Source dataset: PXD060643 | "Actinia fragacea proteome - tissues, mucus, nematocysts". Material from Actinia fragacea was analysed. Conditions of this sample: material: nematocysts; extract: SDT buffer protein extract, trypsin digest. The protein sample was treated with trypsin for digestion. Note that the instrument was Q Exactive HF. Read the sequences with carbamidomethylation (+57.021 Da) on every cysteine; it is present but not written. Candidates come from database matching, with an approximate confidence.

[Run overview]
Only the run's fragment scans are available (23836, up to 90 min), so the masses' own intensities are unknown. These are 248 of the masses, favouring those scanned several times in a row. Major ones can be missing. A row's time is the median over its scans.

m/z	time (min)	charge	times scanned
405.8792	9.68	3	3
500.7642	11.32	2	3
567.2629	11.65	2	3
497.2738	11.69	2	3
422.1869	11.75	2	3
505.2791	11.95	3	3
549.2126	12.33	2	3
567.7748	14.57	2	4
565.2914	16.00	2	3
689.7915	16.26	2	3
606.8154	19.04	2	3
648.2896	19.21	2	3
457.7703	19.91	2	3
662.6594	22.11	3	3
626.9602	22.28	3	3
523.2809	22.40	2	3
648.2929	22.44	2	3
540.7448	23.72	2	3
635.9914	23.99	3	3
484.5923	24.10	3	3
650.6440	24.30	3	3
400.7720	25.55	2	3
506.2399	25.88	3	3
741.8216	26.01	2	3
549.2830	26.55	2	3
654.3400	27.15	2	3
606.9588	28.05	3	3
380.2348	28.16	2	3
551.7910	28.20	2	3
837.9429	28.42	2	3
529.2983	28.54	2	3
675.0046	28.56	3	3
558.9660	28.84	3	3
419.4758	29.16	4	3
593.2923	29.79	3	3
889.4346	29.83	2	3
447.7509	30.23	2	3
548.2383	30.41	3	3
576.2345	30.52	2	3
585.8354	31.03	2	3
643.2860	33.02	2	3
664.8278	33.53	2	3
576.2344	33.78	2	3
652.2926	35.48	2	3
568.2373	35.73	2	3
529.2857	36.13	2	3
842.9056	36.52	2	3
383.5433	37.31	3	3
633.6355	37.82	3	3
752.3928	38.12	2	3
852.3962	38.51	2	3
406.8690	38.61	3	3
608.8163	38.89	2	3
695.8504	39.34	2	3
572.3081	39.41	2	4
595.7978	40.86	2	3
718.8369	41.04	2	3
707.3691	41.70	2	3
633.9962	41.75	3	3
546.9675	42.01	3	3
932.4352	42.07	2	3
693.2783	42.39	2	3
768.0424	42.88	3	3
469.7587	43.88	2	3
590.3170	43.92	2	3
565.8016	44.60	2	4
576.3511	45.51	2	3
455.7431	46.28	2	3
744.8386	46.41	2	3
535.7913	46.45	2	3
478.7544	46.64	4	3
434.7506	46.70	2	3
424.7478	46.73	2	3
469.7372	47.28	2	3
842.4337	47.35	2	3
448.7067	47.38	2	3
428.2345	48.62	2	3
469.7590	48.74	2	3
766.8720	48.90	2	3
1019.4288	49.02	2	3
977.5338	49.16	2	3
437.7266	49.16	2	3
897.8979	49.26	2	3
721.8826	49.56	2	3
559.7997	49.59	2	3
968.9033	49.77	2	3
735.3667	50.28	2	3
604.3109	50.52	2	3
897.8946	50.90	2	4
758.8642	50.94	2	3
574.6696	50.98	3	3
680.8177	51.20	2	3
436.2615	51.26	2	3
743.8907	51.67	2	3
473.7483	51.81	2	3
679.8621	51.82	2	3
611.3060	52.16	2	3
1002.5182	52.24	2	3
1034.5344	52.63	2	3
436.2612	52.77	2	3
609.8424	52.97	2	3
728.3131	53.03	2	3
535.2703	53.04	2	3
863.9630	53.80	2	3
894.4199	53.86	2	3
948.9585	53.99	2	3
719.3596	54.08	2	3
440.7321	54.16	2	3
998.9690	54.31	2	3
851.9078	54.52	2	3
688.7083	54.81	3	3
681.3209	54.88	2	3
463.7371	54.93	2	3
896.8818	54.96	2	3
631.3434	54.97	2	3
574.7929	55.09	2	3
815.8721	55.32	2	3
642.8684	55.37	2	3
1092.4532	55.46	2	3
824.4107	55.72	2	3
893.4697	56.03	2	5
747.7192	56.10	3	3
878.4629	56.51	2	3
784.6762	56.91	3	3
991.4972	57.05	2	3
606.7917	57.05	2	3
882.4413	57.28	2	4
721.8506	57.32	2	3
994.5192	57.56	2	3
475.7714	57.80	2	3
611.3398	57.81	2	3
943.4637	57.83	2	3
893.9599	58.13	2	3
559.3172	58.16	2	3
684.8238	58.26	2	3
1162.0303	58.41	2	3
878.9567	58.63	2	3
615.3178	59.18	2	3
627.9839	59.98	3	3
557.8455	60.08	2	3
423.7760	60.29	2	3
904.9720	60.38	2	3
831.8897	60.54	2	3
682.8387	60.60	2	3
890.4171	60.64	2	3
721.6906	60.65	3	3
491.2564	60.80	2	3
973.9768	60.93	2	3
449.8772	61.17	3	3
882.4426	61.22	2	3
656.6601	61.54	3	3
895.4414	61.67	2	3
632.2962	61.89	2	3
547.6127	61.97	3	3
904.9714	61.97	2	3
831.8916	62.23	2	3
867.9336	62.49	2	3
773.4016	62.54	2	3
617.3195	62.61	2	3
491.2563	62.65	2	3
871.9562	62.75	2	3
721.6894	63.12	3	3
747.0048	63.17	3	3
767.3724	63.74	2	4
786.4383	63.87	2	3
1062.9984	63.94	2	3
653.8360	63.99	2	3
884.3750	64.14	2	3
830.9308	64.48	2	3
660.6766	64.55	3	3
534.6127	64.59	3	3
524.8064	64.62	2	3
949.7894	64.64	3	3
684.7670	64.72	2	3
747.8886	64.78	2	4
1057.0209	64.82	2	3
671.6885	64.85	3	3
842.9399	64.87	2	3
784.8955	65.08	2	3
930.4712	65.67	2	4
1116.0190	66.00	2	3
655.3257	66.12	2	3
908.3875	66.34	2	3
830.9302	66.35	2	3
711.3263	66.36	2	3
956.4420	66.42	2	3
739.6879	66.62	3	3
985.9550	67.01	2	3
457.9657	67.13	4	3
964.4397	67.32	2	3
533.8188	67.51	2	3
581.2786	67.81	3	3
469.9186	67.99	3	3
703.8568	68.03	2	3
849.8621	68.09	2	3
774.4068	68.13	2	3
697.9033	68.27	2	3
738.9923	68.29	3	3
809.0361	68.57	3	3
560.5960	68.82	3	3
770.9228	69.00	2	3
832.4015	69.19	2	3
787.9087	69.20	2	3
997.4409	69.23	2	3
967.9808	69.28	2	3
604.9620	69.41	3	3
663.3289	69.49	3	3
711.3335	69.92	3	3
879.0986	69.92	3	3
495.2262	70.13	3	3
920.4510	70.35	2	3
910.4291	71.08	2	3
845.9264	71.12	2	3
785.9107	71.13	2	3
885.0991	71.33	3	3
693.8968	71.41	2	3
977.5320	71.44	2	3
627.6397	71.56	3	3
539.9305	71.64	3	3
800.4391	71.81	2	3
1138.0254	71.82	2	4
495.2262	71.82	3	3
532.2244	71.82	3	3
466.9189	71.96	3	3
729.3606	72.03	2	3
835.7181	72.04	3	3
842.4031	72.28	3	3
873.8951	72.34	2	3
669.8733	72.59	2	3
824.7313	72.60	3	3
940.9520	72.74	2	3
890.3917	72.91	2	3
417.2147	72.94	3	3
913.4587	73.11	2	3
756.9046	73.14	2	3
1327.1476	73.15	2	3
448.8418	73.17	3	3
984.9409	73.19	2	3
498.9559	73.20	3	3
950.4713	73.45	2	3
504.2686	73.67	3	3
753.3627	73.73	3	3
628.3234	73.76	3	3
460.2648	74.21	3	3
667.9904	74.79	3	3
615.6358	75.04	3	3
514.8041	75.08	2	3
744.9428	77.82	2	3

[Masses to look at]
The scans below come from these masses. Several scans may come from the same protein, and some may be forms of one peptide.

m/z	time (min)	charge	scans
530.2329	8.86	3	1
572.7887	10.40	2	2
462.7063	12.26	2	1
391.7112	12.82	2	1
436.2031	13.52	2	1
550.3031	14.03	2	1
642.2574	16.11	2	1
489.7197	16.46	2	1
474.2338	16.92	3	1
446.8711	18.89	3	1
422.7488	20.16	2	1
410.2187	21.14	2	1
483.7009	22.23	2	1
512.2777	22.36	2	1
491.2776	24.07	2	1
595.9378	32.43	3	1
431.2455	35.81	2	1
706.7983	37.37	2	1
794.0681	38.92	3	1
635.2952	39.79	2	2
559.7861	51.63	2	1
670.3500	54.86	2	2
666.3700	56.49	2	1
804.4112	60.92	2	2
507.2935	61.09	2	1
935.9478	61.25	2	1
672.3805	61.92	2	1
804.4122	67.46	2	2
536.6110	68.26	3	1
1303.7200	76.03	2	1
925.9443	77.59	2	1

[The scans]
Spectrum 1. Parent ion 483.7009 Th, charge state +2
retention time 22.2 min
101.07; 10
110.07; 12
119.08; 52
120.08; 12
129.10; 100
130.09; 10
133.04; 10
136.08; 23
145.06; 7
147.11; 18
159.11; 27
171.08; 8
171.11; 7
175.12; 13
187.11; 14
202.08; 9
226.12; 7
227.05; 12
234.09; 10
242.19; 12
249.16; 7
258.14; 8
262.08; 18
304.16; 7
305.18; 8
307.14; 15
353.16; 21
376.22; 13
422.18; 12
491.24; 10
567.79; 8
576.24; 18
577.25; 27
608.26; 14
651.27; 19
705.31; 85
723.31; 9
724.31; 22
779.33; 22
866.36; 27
Assigned peaks:
175.12 y1
422.18 y3
608.26 y4
705.31 y5
353.16 y5 2+
262.08 b2
234.09 a2
133.04 Imm-C(cam)
Suggested sequence: TCPWSCR 95%
Source protein: Uncharacterized protein LOC116291117 (LOC116291117, A0A6P8HCD2, Actinia tenebrosa)

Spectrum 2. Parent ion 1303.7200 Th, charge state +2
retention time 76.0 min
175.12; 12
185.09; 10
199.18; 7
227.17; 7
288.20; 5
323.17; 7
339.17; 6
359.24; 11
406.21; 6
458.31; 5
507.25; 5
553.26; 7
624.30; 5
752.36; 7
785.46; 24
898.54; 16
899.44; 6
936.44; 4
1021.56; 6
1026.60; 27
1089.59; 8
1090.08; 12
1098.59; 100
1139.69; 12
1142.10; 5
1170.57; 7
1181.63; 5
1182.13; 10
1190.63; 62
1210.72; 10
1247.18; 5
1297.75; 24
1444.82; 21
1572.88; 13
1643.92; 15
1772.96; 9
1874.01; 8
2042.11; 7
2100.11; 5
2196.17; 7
Assigned peaks:
175.12 y1
288.20 y2
359.24 y3
458.31 y4
785.46 y8
898.54 y9
1026.60 y10
1139.69 y11
1210.72 y12
1297.75 y13
1444.82 y14
1572.88 y15
1643.92 y16
1772.96 y17
1874.01 y18
2042.11 y20
1021.56 y20 2+
2196.17 y22
1098.59 y22 2+
1142.10 y23 2+
1190.63 y24 2+
1247.18 y25 2+
227.17 b2
1089.59 y22-H2O 2+
1090.08 y22-NH3 2+
1181.63 y24-H2O 2+
1182.13 y24-NH3 2+
199.18 a2
185.09 int. PS
323.17 int. PGPA
339.17 int. PSPG
507.25 int. PSPGPA
553.26 int. PGPATE
Suggested sequence: LLPSPGPATEAQFSAIQLGGNVVALR 99%
Source protein: Uncharacterized protein LOC116303199 (LOC116303199, A0A6P8IQL5, Actinia tenebrosa)

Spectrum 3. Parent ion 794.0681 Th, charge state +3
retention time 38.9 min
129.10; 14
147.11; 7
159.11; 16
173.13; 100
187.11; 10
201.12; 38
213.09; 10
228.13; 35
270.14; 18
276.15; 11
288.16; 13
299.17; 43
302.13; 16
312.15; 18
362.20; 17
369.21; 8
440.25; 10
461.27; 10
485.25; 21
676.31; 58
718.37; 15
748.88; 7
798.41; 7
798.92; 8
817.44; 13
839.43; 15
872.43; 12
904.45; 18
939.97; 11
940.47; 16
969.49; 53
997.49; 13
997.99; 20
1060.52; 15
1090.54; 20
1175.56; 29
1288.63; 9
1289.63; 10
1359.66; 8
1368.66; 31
Assigned peaks:
147.11 y1
276.15 y2
676.31 y6
872.43 y8
969.49 y9
485.25 y9 2+
1368.66 y13
748.88 y14 2+
798.41 y15 2+
904.45 y17 2+
939.97 y18 2+
997.49 y19 2+
1090.54 y21 2+
201.12 b2
288.16 b3
129.10 y1-H2O
270.14 b3-H2O
369.21 b4-H2O
173.13 a2
159.11 int. VS-CO
187.11 int. VS
213.09 int. PD
302.13 int. SVD
312.15 int. PDV
440.25 int. PDVK
798.92 y15 2+ isotope
940.47 y18 2+ isotope
997.99 y19 2+ isotope
Suggested sequence: TVSVDAPDVKPSSQPPVPSTDEK 99%
Source protein: Extended synaptotagmin-2-A-like isoform X1 (LOC116301742, A0A6P8IIN0, Actinia tenebrosa)
Apparently also in the isolation window: INALDNEVQEVNTK (2+), giving b2 228.13, b3 299.17, y3 362.20, y4 461.27, y6 718.37, y7 817.44, y9 1060.52, y10 1175.56, y11 1288.63, y12 1359.66

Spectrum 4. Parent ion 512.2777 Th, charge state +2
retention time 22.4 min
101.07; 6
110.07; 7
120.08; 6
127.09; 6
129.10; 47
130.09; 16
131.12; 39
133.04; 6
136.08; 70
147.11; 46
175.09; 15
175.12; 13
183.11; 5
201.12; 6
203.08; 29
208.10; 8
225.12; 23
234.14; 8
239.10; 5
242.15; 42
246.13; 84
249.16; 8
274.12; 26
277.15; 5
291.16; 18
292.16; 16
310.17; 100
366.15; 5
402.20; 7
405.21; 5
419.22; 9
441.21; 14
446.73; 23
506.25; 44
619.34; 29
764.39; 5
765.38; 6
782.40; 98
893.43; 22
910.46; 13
Assigned peaks:
147.11 y1
234.14 y2
291.16 y3
419.22 y4
506.25 y5
619.34 y6
310.17 y6 2+
782.40 y7
910.46 y8
242.15 b2
405.21 b3
129.10 y1-H2O
130.09 y1-NH3
402.20 y4-NH3
764.39 y7-H2O
765.38 y7-NH3
893.43 y8-NH3
446.73 y8-H2O 2+
225.12 b2-NH3
183.11 int. LS-H2O
201.12 int. LS
249.16 int. YL-CO
277.15 int. YL
101.07 Imm-Q
136.08 Imm-Y
Suggested sequence: IQYLSQGSK 99%
Source protein: Extended synaptotagmin-2-A-like isoform X1 (LOC116301742, A0A6P8IIN0, Actinia tenebrosa)

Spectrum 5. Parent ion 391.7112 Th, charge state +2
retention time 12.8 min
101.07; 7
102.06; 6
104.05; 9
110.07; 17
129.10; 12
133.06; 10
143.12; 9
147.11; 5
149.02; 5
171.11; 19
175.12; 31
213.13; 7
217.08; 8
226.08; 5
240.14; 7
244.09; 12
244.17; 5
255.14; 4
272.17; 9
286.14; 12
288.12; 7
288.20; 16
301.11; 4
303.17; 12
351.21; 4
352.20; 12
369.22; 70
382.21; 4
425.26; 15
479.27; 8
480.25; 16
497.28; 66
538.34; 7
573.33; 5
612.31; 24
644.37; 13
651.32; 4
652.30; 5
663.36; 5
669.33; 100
Assigned peaks:
175.12 y1
272.17 y2
369.22 y3
497.28 y4
612.31 y5
669.33 y6
171.11 b2
286.14 b3
255.14 y2-NH3
351.21 y3-H2O
352.20 y3-NH3
479.27 y4-H2O
480.25 y4-NH3
651.32 y6-H2O
652.30 y6-NH3
143.12 a2
244.09 int. DQ
301.11 int. GDQ
101.07 Imm-Q
Suggested sequence: LGDQPPR 99%
Source protein: Extended synaptotagmin-2-A-like isoform X1 (LOC116301742, A0A6P8IIN0, Actinia tenebrosa)

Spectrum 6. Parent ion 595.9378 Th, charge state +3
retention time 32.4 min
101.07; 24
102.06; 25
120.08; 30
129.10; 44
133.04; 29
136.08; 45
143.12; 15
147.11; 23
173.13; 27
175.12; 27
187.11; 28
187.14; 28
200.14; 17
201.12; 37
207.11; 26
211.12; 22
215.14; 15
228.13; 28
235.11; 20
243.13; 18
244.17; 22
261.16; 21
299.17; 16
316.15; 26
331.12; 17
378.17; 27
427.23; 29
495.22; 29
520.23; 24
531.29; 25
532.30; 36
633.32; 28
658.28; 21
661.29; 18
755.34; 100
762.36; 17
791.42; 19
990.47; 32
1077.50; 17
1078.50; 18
Assigned peaks:
147.11 y1
495.22 y4
658.28 y5
755.34 y6
378.17 y6 2+
228.13 b2
299.17 b3
427.23 b4
129.10 y1-H2O
200.14 a2
331.12 int. SNE
101.07 Imm-Q
102.06 Imm-E
133.04 Imm-C(cam)
136.08 Imm-Y
Suggested sequence: INAQISNECPYSCTK with an M+1 precursor 98%
Source protein: Uncharacterized protein LOC116291117 (LOC116291117, A0A6P8HCD2, Actinia tenebrosa)

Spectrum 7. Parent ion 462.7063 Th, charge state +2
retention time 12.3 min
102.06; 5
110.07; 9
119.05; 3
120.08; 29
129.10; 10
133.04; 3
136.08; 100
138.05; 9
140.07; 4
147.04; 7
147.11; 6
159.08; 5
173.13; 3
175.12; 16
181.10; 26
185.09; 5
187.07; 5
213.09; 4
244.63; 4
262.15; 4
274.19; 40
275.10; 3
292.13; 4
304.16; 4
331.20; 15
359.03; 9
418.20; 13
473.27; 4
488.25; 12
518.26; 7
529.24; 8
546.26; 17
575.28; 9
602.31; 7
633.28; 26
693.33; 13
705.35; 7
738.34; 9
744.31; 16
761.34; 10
Assigned peaks:
175.12 y1
274.19 y2
518.26 y4
633.28 y5
761.34 y6
292.13 b2
744.31 y6-NH3
275.10 b2-NH3
102.06 Imm-E
136.08 Imm-Y
Suggested sequence: YQDEDVR 99%
Source protein: Uncharacterized protein LOC116291117 (LOC116291117, A0A6P8HCD2, Actinia tenebrosa)

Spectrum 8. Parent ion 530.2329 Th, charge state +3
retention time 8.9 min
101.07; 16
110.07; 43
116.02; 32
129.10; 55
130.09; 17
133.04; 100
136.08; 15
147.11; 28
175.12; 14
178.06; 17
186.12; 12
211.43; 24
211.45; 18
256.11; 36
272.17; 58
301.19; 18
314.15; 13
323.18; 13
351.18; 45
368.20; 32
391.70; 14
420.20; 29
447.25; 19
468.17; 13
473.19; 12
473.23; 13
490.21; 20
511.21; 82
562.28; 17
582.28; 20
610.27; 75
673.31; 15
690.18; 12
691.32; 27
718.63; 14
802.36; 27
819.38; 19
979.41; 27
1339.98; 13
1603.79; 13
Assigned peaks: no ion series assigned
Suggested sequence: no reliable match

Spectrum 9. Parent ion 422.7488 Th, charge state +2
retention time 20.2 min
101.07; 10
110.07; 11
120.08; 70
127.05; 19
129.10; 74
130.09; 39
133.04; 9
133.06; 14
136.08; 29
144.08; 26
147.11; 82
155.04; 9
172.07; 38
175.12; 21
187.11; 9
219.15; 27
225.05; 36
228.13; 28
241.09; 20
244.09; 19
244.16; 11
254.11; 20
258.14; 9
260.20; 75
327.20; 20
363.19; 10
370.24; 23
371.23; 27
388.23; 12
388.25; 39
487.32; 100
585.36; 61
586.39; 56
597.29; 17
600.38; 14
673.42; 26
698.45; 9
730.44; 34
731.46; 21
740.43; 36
Assigned peaks:
147.11 y1
260.20 y2
388.25 y3
487.32 y4
244.16 y4 2+
586.39 y5
673.42 y6
730.44 y7
172.07 b2
129.10 y1-H2O
130.09 y1-NH3
370.24 y3-H2O
371.23 y3-NH3
155.04 b2-NH3
241.09 b3-H2O
144.08 a2
187.11 int. SV
228.13 int. VQ
327.20 int. VVQ
101.07 Imm-Q
Suggested sequence: NGSVVQLK 99%
Source protein: Uncharacterized protein LOC116303199 (LOC116303199, A0A6P8IQL5, Actinia tenebrosa)

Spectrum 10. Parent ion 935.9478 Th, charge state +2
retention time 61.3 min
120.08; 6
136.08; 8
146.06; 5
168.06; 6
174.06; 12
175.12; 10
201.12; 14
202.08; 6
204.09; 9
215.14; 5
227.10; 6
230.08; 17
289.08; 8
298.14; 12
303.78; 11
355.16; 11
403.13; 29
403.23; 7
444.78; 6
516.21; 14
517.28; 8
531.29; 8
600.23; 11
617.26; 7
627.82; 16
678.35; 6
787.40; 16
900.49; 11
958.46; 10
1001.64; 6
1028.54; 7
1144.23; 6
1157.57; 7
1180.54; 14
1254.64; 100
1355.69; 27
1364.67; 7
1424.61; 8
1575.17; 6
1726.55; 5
Assigned peaks:
175.12 y1
403.23 y3
531.29 y4
787.40 y6
900.49 y7
1028.54 y8
1254.64 y10
627.82 y10 2+
1355.69 y11
678.35 y11 2+
174.06 b1
289.08 b2
403.13 b3
516.21 b4
617.26 b5
600.23 b5-NH3
146.06 a1
202.08 int. DN-CO
215.14 int. LT
227.10 int. PE
230.08 int. DN
355.16 int. PEQ
Suggested sequence: (ac)-MDNLTPEQIQQQEVR 99%
Source protein: Mitochondrial import inner membrane translocase subunit (LOC116306254, A0A6P8IXK9, Actinia tenebrosa)

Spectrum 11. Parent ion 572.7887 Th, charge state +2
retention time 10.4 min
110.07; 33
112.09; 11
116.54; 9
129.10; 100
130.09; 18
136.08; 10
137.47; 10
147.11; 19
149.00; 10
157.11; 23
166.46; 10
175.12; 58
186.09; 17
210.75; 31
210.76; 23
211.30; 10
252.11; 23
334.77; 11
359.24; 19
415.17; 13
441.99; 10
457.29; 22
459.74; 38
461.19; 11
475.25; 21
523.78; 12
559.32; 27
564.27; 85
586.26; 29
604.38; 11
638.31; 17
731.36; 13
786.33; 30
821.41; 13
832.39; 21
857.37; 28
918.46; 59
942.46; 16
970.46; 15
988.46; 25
Assigned peaks:
175.12 y1
359.24 y3
559.32 y5
731.36 y7
988.46 y9
586.26 b5
786.33 b7
857.37 b8
970.46 b9
157.11 y1-H2O
942.46 a9
564.27 precursor-NH3 2+
112.09 Imm-R-NH3
Suggested sequence: RQEGDAEALR 99%
Source protein: cAMP-dependent protein kinase type I-alpha regulatory subunit-like (LOC116297258, A0A6P8I9I1, Actinia tenebrosa)

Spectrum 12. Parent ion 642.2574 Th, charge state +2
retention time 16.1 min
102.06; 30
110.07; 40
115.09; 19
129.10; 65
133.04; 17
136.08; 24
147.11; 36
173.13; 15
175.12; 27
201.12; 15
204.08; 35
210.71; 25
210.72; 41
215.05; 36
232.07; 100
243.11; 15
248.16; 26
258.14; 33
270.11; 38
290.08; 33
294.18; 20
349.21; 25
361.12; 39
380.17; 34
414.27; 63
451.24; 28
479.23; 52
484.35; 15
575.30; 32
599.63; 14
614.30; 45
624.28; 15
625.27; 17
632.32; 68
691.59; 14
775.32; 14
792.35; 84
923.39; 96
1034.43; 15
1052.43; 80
Assigned peaks:
147.11 y1
248.16 y2
349.21 y3
575.30 y5
632.32 y6
792.35 y7
923.39 y8
1052.43 y9
232.07 b2
361.12 b3
129.10 y1-H2O
775.32 y7-NH3
1034.43 y9-H2O
204.08 a2
290.08 int. CE
102.06 Imm-E
133.04 Imm-C(cam)
Suggested sequence: ACEMCGPETTK 99%
Source protein: Uncharacterized protein LOC116291117 (LOC116291117, A0A6P8HCD2, Actinia tenebrosa)

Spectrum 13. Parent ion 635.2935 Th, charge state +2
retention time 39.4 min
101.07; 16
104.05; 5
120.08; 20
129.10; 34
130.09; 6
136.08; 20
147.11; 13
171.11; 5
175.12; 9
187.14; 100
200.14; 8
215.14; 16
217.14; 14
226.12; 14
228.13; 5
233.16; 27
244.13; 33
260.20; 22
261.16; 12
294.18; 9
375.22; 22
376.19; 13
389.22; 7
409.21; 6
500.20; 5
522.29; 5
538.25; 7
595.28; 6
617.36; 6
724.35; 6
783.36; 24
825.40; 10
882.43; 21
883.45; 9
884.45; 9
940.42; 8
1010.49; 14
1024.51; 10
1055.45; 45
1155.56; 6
Assigned peaks:
147.11 y1
294.18 y2
409.21 y3
538.25 y4
724.35 y6
825.40 y7
940.42 y8
1055.45 y9
215.14 b2
129.10 y1-H2O
130.09 y1-NH3
187.14 a2
120.08 Imm-F
Suggested sequence: TIDDTSVEDFK 99%
Source protein: 17-beta-hydroxysteroid dehydrogenase 14-like (LOC116302885, A0A6P8INQ9, Actinia tenebrosa)
Apparently also in the isolation window: FIQVSTGAYER (2+), giving y1 175.12, b2 261.16, b3 389.22, y5 595.28, y7 783.36, y8 882.43, y9 1010.49

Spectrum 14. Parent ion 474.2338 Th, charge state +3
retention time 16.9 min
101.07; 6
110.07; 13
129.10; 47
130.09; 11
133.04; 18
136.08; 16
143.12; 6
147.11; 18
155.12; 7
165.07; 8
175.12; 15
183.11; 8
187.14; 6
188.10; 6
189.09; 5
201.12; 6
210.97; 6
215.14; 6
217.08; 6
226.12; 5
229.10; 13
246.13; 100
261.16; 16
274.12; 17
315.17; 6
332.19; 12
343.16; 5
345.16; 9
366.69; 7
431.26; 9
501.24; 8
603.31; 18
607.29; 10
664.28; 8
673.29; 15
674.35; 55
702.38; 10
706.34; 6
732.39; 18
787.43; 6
Assigned peaks: no ion series assigned
Suggested sequence: no reliable match

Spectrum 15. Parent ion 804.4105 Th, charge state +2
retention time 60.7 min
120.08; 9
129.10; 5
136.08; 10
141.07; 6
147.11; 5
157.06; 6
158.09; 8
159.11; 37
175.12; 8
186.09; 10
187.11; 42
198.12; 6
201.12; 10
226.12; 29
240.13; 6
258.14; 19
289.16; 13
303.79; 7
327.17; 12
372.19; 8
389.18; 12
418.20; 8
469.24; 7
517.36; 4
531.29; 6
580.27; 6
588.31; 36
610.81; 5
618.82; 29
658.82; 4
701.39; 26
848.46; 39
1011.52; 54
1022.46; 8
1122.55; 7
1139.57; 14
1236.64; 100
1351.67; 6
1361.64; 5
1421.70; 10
Assigned peaks:
175.12 y1
289.16 y3
418.20 y4
531.29 y5
588.31 y6
701.39 y7
848.46 y8
1011.52 y9
1139.57 y10
1236.64 y11
618.82 y11 2+
1421.70 y13
187.11 b2
258.14 b3
372.19 b4
469.24 b5
158.09 y1-NH3
1122.55 y10-NH3
240.13 b3-H2O
580.27 b6-NH3
159.11 a2
186.09 int. AN
198.12 int. PQ-CO
226.12 int. PQ
389.18 int. PQY
120.08 Imm-F
136.08 Imm-Y
Suggested sequence: SVANPQYFLGIEGGR 99%
Source protein: Uncharacterized protein LOC116303199 (LOC116303199, A0A6P8IQL5, Actinia tenebrosa)

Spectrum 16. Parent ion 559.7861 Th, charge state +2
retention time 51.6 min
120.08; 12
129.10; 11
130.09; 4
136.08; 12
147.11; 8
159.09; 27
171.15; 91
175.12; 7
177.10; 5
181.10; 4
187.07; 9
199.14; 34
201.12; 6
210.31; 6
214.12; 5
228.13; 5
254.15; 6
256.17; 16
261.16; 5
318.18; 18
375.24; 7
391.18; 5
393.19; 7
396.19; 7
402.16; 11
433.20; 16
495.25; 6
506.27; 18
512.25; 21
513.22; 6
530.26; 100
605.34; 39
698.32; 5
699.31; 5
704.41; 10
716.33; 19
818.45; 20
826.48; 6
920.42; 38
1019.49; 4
Assigned peaks:
147.11 y1
261.16 y2
318.18 y3
433.20 y4
530.26 y5
716.33 y6
920.42 y8
1019.49 y9
199.14 b2
256.17 b3
129.10 y1-H2O
130.09 y1-NH3
513.22 y5-NH3
699.31 y6-NH3
171.15 a2
391.18 int. GFW
120.08 Imm-F
159.09 Imm-W
Suggested sequence: VVGFWPN(deam)GNK 99%
Source protein: Uncharacterized protein LOC116303199 (LOC116303199, A0A6P8IQL5, Actinia tenebrosa)

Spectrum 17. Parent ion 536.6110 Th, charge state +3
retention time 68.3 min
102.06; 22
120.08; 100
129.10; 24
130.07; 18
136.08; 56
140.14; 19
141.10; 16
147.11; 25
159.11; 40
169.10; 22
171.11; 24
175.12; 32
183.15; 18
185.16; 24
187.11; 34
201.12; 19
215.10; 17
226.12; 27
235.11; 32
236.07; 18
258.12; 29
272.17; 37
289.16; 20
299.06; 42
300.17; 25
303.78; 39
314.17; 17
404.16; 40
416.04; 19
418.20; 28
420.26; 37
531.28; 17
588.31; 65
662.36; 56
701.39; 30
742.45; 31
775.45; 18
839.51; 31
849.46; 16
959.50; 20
The same neutral mass as scan 15, in a different charge state, but 8 min later. Shared peaks include that scan's b2, y1, y3, y4, y5, y6 and y7.
Assigned peaks:
175.12 y1
289.16 y3
418.20 y4
531.28 y5
588.31 y6
701.39 y7
187.11 b2
169.10 b2-H2O
159.11 a2
102.06 Imm-E
120.08 Imm-F
136.08 Imm-Y
Suggested sequence: SVANPQYFLGIEGGR 99%
Source protein: Uncharacterized protein LOC116303199 (LOC116303199, A0A6P8IQL5, Actinia tenebrosa)

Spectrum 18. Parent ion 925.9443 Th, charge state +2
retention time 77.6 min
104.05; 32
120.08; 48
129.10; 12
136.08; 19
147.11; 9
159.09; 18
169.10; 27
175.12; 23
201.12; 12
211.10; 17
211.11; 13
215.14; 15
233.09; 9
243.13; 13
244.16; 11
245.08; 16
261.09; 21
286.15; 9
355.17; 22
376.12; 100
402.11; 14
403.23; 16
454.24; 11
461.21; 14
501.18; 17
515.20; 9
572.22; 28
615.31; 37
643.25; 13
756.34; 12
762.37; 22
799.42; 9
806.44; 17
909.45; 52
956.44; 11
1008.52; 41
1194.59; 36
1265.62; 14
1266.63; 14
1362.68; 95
Assigned peaks:
175.12 y1
403.23 y3
615.31 y5
762.37 y6
909.45 y7
1008.52 y8
1194.59 y9
1265.62 y10
1362.68 y11
261.09 b2
376.12 b3
286.15 y2-H2O
233.09 a2
169.10 int. PA
245.08 int. ED
355.17 int. PAW
454.24 int. PAWV
104.05 Imm-M
120.08 Imm-F
159.09 Imm-W
1266.63 y10 isotope
Suggested sequence: MEDLPAWVFFPDVER 99%
Source protein: Extended synaptotagmin-2-A-like isoform X1 (LOC116301742, A0A6P8IIN0, Actinia tenebrosa)

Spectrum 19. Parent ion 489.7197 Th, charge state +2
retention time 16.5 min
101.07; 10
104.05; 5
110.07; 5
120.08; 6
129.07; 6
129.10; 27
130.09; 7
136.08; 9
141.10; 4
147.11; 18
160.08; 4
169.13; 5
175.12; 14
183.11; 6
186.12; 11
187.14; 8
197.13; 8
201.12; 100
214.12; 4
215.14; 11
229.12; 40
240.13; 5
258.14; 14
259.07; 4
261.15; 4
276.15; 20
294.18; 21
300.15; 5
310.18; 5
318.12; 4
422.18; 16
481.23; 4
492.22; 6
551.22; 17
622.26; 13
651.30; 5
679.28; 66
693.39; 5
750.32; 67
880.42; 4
Assigned peaks:
175.12 y1
422.18 y3
551.22 y4
622.26 y5
679.28 y6
750.32 y7
229.12 b2
300.15 b3
318.12 y2-NH3
201.12 a2
101.07 int. AG-CO
129.07 int. AG
Suggested sequence: DLAGAESCR 99%
Source protein: Uncharacterized protein LOC116291117 (LOC116291117, A0A6P8HCD2, Actinia tenebrosa)

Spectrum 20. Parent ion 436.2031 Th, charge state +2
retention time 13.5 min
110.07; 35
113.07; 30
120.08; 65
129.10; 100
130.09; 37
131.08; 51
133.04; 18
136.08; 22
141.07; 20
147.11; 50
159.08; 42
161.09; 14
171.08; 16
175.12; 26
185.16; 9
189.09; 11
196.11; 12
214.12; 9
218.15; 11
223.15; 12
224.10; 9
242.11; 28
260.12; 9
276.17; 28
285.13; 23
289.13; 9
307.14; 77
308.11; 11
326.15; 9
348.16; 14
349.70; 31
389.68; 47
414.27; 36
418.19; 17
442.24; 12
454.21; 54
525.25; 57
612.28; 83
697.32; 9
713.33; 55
Assigned peaks:
147.11 y1
307.14 y2
454.21 y3
525.25 y4
612.28 y5
713.33 y6
159.08 b2
260.12 b3
418.19 b5
129.10 y1-H2O
130.09 y1-NH3
289.13 y2-H2O
348.16 y6-H2O 2+
141.07 b2-H2O
242.11 b3-H2O
131.08 a2
161.09 int. TS-CO
171.08 int. TS-H2O
189.09 int. TS
308.11 int. FC
120.08 Imm-F
133.04 Imm-C(cam)
Suggested sequence: GTTSAFCK 99%
Source protein: Extended synaptotagmin-2-A-like isoform X1 (LOC116301742, A0A6P8IIN0, Actinia tenebrosa)

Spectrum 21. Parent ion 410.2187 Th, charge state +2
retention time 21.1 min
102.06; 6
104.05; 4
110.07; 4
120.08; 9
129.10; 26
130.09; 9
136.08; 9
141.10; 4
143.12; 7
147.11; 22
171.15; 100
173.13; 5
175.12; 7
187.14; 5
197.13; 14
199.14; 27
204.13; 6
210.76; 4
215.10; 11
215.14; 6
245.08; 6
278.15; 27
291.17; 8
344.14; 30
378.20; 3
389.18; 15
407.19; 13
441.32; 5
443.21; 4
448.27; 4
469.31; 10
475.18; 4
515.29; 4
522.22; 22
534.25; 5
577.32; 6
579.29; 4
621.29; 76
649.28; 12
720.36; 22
Assigned peaks:
147.11 y1
278.15 y2
407.19 y3
522.22 y4
621.29 y5
720.36 y6
199.14 b2
129.10 y1-H2O
130.09 y1-NH3
389.18 y3-H2O
171.15 a2
215.10 int. VD
245.08 int. DE
344.14 int. VDE
443.21 int. VVDE
475.18 int. VDEM
102.06 Imm-E
104.05 Imm-M
Suggested sequence: VVVDEMK 99%
Source protein: Extended synaptotagmin-2-A-like isoform X1 (LOC116301742, A0A6P8IIN0, Actinia tenebrosa)
Apparently also in the isolation window: KIAVGIDNESGK (3+), giving y2 204.13, y3 291.17, b5 469.31, y5 534.25, y6 649.28

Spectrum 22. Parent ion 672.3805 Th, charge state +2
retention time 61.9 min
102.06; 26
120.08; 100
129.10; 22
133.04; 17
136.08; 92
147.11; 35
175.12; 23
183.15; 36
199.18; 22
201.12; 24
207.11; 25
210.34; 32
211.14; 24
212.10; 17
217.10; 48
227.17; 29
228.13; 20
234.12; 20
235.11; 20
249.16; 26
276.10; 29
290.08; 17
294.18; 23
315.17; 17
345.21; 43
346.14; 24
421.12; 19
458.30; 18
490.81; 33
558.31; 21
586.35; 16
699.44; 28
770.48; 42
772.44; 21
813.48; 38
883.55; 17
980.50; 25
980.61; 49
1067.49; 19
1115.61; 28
Assigned peaks:
147.11 y1
345.21 y3
458.30 y4
586.35 y5
699.44 y6
770.48 y7
883.55 y8
980.61 y9
490.81 y9 2+
235.11 b2
129.10 y1-H2O
217.10 b2-H2O
346.14 b3-H2O
207.11 a2
183.15 int. PL-CO
211.14 int. PL
102.06 Imm-E
120.08 Imm-F
Suggested sequence: FSEPLAIQLPTK 99%
Source protein: Synaptotagmin-14-like (LOC116287212, A0A6P8H252, Actinia tenebrosa)

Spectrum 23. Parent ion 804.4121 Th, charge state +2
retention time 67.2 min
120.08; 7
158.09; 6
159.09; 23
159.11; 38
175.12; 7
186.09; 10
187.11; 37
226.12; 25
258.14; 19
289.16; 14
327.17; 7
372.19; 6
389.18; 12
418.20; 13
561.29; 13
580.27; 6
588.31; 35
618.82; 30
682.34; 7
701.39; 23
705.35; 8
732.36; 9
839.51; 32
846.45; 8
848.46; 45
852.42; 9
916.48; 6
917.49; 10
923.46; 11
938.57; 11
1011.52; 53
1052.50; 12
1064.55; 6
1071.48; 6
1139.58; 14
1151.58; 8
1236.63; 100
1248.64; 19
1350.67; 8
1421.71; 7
Same neutral mass as scan 17, in a different charge state. Shared peaks include scan 17's b2, y1, y3, y4, y6 and y7.
Assigned peaks:
175.12 y1
289.16 y3
418.20 y4
588.31 y6
701.39 y7
848.46 y8
1011.52 y9
1139.58 y10
1236.63 y11
618.82 y11 2+
1350.67 y12
1421.71 y13
187.11 b2
258.14 b3
372.19 b4
158.09 y1-NH3
561.29 y10-H2O 2+
580.27 b6-NH3
159.11 a2
186.09 int. AN
226.12 int. PQ
389.18 int. PQY
120.08 Imm-F
Suggested sequence: SVANPQYFLGIEGGR 99%
Source protein: Uncharacterized protein LOC116303199 (LOC116303199, A0A6P8IQL5, Actinia tenebrosa)

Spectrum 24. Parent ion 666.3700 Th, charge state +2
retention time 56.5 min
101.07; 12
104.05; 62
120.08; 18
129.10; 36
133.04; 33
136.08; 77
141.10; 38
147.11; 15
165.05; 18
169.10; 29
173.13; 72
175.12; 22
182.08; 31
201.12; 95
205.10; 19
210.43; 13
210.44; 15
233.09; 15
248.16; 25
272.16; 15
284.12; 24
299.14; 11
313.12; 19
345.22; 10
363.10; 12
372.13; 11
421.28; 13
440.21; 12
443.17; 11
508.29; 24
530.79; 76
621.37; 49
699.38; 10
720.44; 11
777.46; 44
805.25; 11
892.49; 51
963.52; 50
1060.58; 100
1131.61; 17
Assigned peaks: no ion series assigned
Suggested sequence: not identified

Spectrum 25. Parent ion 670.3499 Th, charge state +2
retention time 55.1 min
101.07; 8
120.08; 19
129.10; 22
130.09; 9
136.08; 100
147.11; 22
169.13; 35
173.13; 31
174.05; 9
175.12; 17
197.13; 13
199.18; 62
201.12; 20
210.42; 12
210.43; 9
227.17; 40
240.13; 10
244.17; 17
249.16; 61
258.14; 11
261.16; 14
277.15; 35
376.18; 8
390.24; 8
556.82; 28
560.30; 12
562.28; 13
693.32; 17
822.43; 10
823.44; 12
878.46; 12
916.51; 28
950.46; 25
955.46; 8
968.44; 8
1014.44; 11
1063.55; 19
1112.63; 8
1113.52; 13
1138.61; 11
Assigned peaks:
147.11 y1
261.16 y2
376.18 y3
562.28 y5
693.32 y6
950.46 y9
1063.55 y10
277.15 b2
390.24 b3
129.10 y1-H2O
130.09 y1-NH3
249.16 a2
173.13 int. TV-CO
201.12 int. TV
240.13 int. GTV-H2O
258.14 int. GTV
136.08 Imm-Y
Suggested sequence: LYLGTVMSVDNK 99%
Source protein: Uncharacterized protein LOC116303199 (LOC116303199, A0A6P8IQL5, Actinia tenebrosa)

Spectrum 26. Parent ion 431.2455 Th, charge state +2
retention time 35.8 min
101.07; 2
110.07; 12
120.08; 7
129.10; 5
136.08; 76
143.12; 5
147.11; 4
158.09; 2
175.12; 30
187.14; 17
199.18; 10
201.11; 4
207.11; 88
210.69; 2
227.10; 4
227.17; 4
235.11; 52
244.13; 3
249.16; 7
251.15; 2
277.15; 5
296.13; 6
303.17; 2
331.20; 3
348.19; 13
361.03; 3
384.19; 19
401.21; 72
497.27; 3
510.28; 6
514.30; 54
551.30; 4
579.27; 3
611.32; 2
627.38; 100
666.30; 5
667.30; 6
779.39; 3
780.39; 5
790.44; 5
Assigned peaks:
175.12 y1
401.21 y3
514.30 y4
627.38 y5
790.44 y6
235.11 b2
348.19 b3
158.09 y1-NH3
384.19 y3-NH3
497.27 y4-NH3
207.11 a2
199.18 int. LL-CO
227.10 int. PE
227.17 int. LL
249.16 int. YL-CO
277.15 int. YL
136.08 Imm-Y
Suggested sequence: AYLLPER 99%
Source protein: Extended synaptotagmin-2-A-like isoform X1 (LOC116301742, A0A6P8IIN0, Actinia tenebrosa)

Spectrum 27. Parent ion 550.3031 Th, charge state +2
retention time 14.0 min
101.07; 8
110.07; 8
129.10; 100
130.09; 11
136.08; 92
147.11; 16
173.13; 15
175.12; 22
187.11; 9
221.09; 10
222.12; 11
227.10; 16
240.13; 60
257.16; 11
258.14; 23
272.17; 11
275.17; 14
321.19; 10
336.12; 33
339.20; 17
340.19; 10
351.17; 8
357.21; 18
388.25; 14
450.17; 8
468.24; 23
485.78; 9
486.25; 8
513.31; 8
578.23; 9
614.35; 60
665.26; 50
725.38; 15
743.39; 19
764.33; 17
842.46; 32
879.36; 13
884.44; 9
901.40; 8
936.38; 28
Assigned peaks:
147.11 y1
275.17 y2
388.25 y3
614.35 y5
743.39 y6
842.46 y7
485.78 y8 2+
258.14 b2
357.21 b3
486.25 b4
129.10 y1-H2O
130.09 y1-NH3
257.16 y2-H2O
725.38 y6-H2O
240.13 b2-H2O
339.20 b3-H2O
340.19 b3-NH3
468.24 b4-H2O
227.10 int. EP
101.07 Imm-Q
Suggested sequence: EKVEPEIQK 99%
Source protein: Extended synaptotagmin-2-A-like isoform X1 (LOC116301742, A0A6P8IIN0, Actinia tenebrosa)
Apparently also in the isolation window: YGDVSQCDR (2+), giving y1 175.12, b2 221.09, b3 336.12, y3 450.17, y4 578.23, y5 665.26, y6 764.33, y7 879.36, y8 936.38

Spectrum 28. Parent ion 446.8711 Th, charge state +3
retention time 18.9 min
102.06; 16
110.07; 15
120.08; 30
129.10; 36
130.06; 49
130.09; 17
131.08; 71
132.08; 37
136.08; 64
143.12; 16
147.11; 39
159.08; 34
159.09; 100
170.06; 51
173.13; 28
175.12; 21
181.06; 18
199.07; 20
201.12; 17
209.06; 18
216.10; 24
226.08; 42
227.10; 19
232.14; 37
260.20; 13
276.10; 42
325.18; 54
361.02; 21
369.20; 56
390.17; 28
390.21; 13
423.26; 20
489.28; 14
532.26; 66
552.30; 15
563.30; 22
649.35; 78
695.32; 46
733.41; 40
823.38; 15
Assigned peaks:
175.12 y1
232.14 y2
369.20 y3
532.26 y4
695.32 y5
823.38 y6
110.07 Imm-H
136.08 Imm-Y
159.09 Imm-W
Suggested sequence: WTNNQYYHGR 99%
Source protein: Uncharacterized protein LOC116303199 (LOC116303199, A0A6P8IQL5, Actinia tenebrosa)

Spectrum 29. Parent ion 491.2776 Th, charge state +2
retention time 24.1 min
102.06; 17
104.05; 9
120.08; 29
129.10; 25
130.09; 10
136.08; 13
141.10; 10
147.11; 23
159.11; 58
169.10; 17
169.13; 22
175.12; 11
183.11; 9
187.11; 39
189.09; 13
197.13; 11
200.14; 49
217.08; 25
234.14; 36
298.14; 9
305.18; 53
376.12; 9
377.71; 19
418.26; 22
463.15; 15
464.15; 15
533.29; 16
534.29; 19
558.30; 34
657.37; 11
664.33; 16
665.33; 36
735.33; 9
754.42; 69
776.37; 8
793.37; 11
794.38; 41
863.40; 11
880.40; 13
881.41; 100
Assigned peaks:
175.12 y1
558.30 y5
657.37 y6
754.42 y7
377.71 y7 2+
200.14 a2
Suggested sequence: NLPVTNPAR 98%
Source protein: Extended synaptotagmin-2-A-like isoform X1 (LOC116301742, A0A6P8IIN0, Actinia tenebrosa)

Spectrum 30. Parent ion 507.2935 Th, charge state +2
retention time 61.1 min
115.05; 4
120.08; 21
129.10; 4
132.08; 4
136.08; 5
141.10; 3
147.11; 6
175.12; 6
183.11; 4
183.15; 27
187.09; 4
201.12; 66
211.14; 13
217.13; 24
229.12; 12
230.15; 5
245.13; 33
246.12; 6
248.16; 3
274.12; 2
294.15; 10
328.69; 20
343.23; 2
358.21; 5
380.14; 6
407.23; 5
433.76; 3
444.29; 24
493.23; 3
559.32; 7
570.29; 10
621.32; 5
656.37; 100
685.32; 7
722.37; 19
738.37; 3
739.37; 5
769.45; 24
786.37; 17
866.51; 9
Assigned peaks:
175.12 y1
444.29 y4
559.32 y5
656.37 y6
328.69 y6 2+
769.45 y7
866.51 y8
433.76 y8 2+
245.13 b2
358.21 b3
570.29 b5
217.13 a2
183.15 int. PL-CO
211.14 int. PL
120.08 Imm-F
Suggested sequence: FPLPDGVLR 99%
Source protein: Extended synaptotagmin-2-A-like isoform X1 (LOC116301742, A0A6P8IIN0, Actinia tenebrosa)

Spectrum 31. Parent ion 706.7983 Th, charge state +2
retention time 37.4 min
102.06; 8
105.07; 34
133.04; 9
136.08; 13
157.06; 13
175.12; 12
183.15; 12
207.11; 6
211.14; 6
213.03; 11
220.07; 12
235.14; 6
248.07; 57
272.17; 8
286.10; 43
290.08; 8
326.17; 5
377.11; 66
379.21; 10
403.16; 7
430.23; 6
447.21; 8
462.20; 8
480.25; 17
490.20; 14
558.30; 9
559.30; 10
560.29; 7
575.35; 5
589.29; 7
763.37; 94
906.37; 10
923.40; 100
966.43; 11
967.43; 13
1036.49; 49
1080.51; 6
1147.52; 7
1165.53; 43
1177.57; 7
Assigned peaks:
175.12 y1
379.21 y3
480.25 y4
763.37 y7
923.40 y8
462.20 y8 2+
1036.49 y9
1165.53 y10
248.07 b2
377.11 b3
490.20 b4
906.37 y8-NH3
1147.52 y10-H2O
220.07 a2
290.08 int. CE
403.16 int. CEL
102.06 Imm-E
133.04 Imm-C(cam)
Suggested sequence: SCELCGPETGFR 99%
Source protein: Uncharacterized protein LOC116291117 (LOC116291117, A0A6P8HCD2, Actinia tenebrosa)

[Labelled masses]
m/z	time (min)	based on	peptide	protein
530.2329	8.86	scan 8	unknown	-
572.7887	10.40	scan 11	RQEGDAEALR	cAMP-dependent protein kinase type I-alpha regulatory subunit-like (A0A6P8I9I1)
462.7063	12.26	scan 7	YQDEDVR	Uncharacterized protein LOC116291117 (A0A6P8HCD2)
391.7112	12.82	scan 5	LGDQPPR	Extended synaptotagmin-2-A-like isoform X1 (A0A6P8IIN0)
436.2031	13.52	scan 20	GTTSAFCK	Extended synaptotagmin-2-A-like isoform X1 (A0A6P8IIN0)
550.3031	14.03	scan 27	EKVEPEIQK	Extended synaptotagmin-2-A-like isoform X1 (A0A6P8IIN0)
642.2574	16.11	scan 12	ACEMCGPETTK	Uncharacterized protein LOC116291117 (A0A6P8HCD2)
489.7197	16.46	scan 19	DLAGAESCR	Uncharacterized protein LOC116291117 (A0A6P8HCD2)
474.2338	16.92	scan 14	unknown	-
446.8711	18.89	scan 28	WTNNQYYHGR	Uncharacterized protein LOC116303199 (A0A6P8IQL5)
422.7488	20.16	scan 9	NGSVVQLK	Uncharacterized protein LOC116303199 (A0A6P8IQL5)
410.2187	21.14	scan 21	VVVDEMK	Extended synaptotagmin-2-A-like isoform X1 (A0A6P8IIN0)
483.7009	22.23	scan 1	TCPWSCR	Uncharacterized protein LOC116291117 (A0A6P8HCD2)
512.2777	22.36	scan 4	IQYLSQGSK	Extended synaptotagmin-2-A-like isoform X1 (A0A6P8IIN0)
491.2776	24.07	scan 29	NLPVTNPAR	Extended synaptotagmin-2-A-like isoform X1 (A0A6P8IIN0)
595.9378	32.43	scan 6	INAQISNECPYSCTK with an M+1 precursor	Uncharacterized protein LOC116291117 (A0A6P8HCD2)
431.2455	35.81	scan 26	AYLLPER	Extended synaptotagmin-2-A-like isoform X1 (A0A6P8IIN0)
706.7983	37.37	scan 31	SCELCGPETGFR	Uncharacterized protein LOC116291117 (A0A6P8HCD2)
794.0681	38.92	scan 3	TVSVDAPDVKPSSQPPVPSTDEK	Extended synaptotagmin-2-A-like isoform X1 (A0A6P8IIN0)
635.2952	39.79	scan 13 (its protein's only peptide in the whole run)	TIDDTSVEDFK	17-beta-hydroxysteroid dehydrogenase 14-like (A0A6P8INQ9) (rests on one peptide)
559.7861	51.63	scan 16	VVGFWPN(deam)GNK	Uncharacterized protein LOC116303199 (A0A6P8IQL5)
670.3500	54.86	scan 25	LYLGTVMSVDNK	Uncharacterized protein LOC116303199 (A0A6P8IQL5)
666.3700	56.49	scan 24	unknown	-
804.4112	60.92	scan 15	SVANPQYFLGIEGGR	Uncharacterized protein LOC116303199 (A0A6P8IQL5)
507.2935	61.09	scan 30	FPLPDGVLR	Extended synaptotagmin-2-A-like isoform X1 (A0A6P8IIN0)
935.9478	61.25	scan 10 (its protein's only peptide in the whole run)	(ac)-MDNLTPEQIQQQEVR	Mitochondrial import inner membrane translocase subunit (A0A6P8IXK9) (rests on one peptide)
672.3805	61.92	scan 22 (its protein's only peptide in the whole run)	FSEPLAIQLPTK	Synaptotagmin-14-like (A0A6P8H252) (rests on one peptide)
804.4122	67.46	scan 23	SVANPQYFLGIEGGR	Uncharacterized protein LOC116303199 (A0A6P8IQL5)
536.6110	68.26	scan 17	SVANPQYFLGIEGGR	Uncharacterized protein LOC116303199 (A0A6P8IQL5)
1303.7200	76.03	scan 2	LLPSPGPATEAQFSAIQLGGNVVALR	Uncharacterized protein LOC116303199 (A0A6P8IQL5)
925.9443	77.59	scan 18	MEDLPAWVFFPDVER	Extended synaptotagmin-2-A-like isoform X1 (A0A6P8IIN0)

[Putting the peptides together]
- Scans 1, 6, 7, 12, 19 and 31: 6 peptides of Uncharacterized protein LOC116291117 (LOC116291117, A0A6P8HCD2, Actinia tenebrosa). These scans cover residues 132-142, 338-352, 541-547, 562-570 and 592-610 of its 1418 residues.
- Scans 2, 9, 15, 16, 17, 23, 25 and 28: 6 peptides of Uncharacterized protein LOC116303199 (LOC116303199, A0A6P8IQL5, Actinia tenebrosa). These scans cover residues 14-21, 239-248, 302-311, 484-495 and 521-561 of its 734 residues.
- Scans 3, 4, 5, 18, 20, 21, 26, 27, 29 and 30: 10 peptides of Extended synaptotagmin-2-A-like isoform X1 (LOC116301742, A0A6P8IIN0, Actinia tenebrosa). These scans cover residues 7-29, 116-130, 155-163, 179-185, 314-322, 475-491, 648-663 and 682-688 of its 772 residues.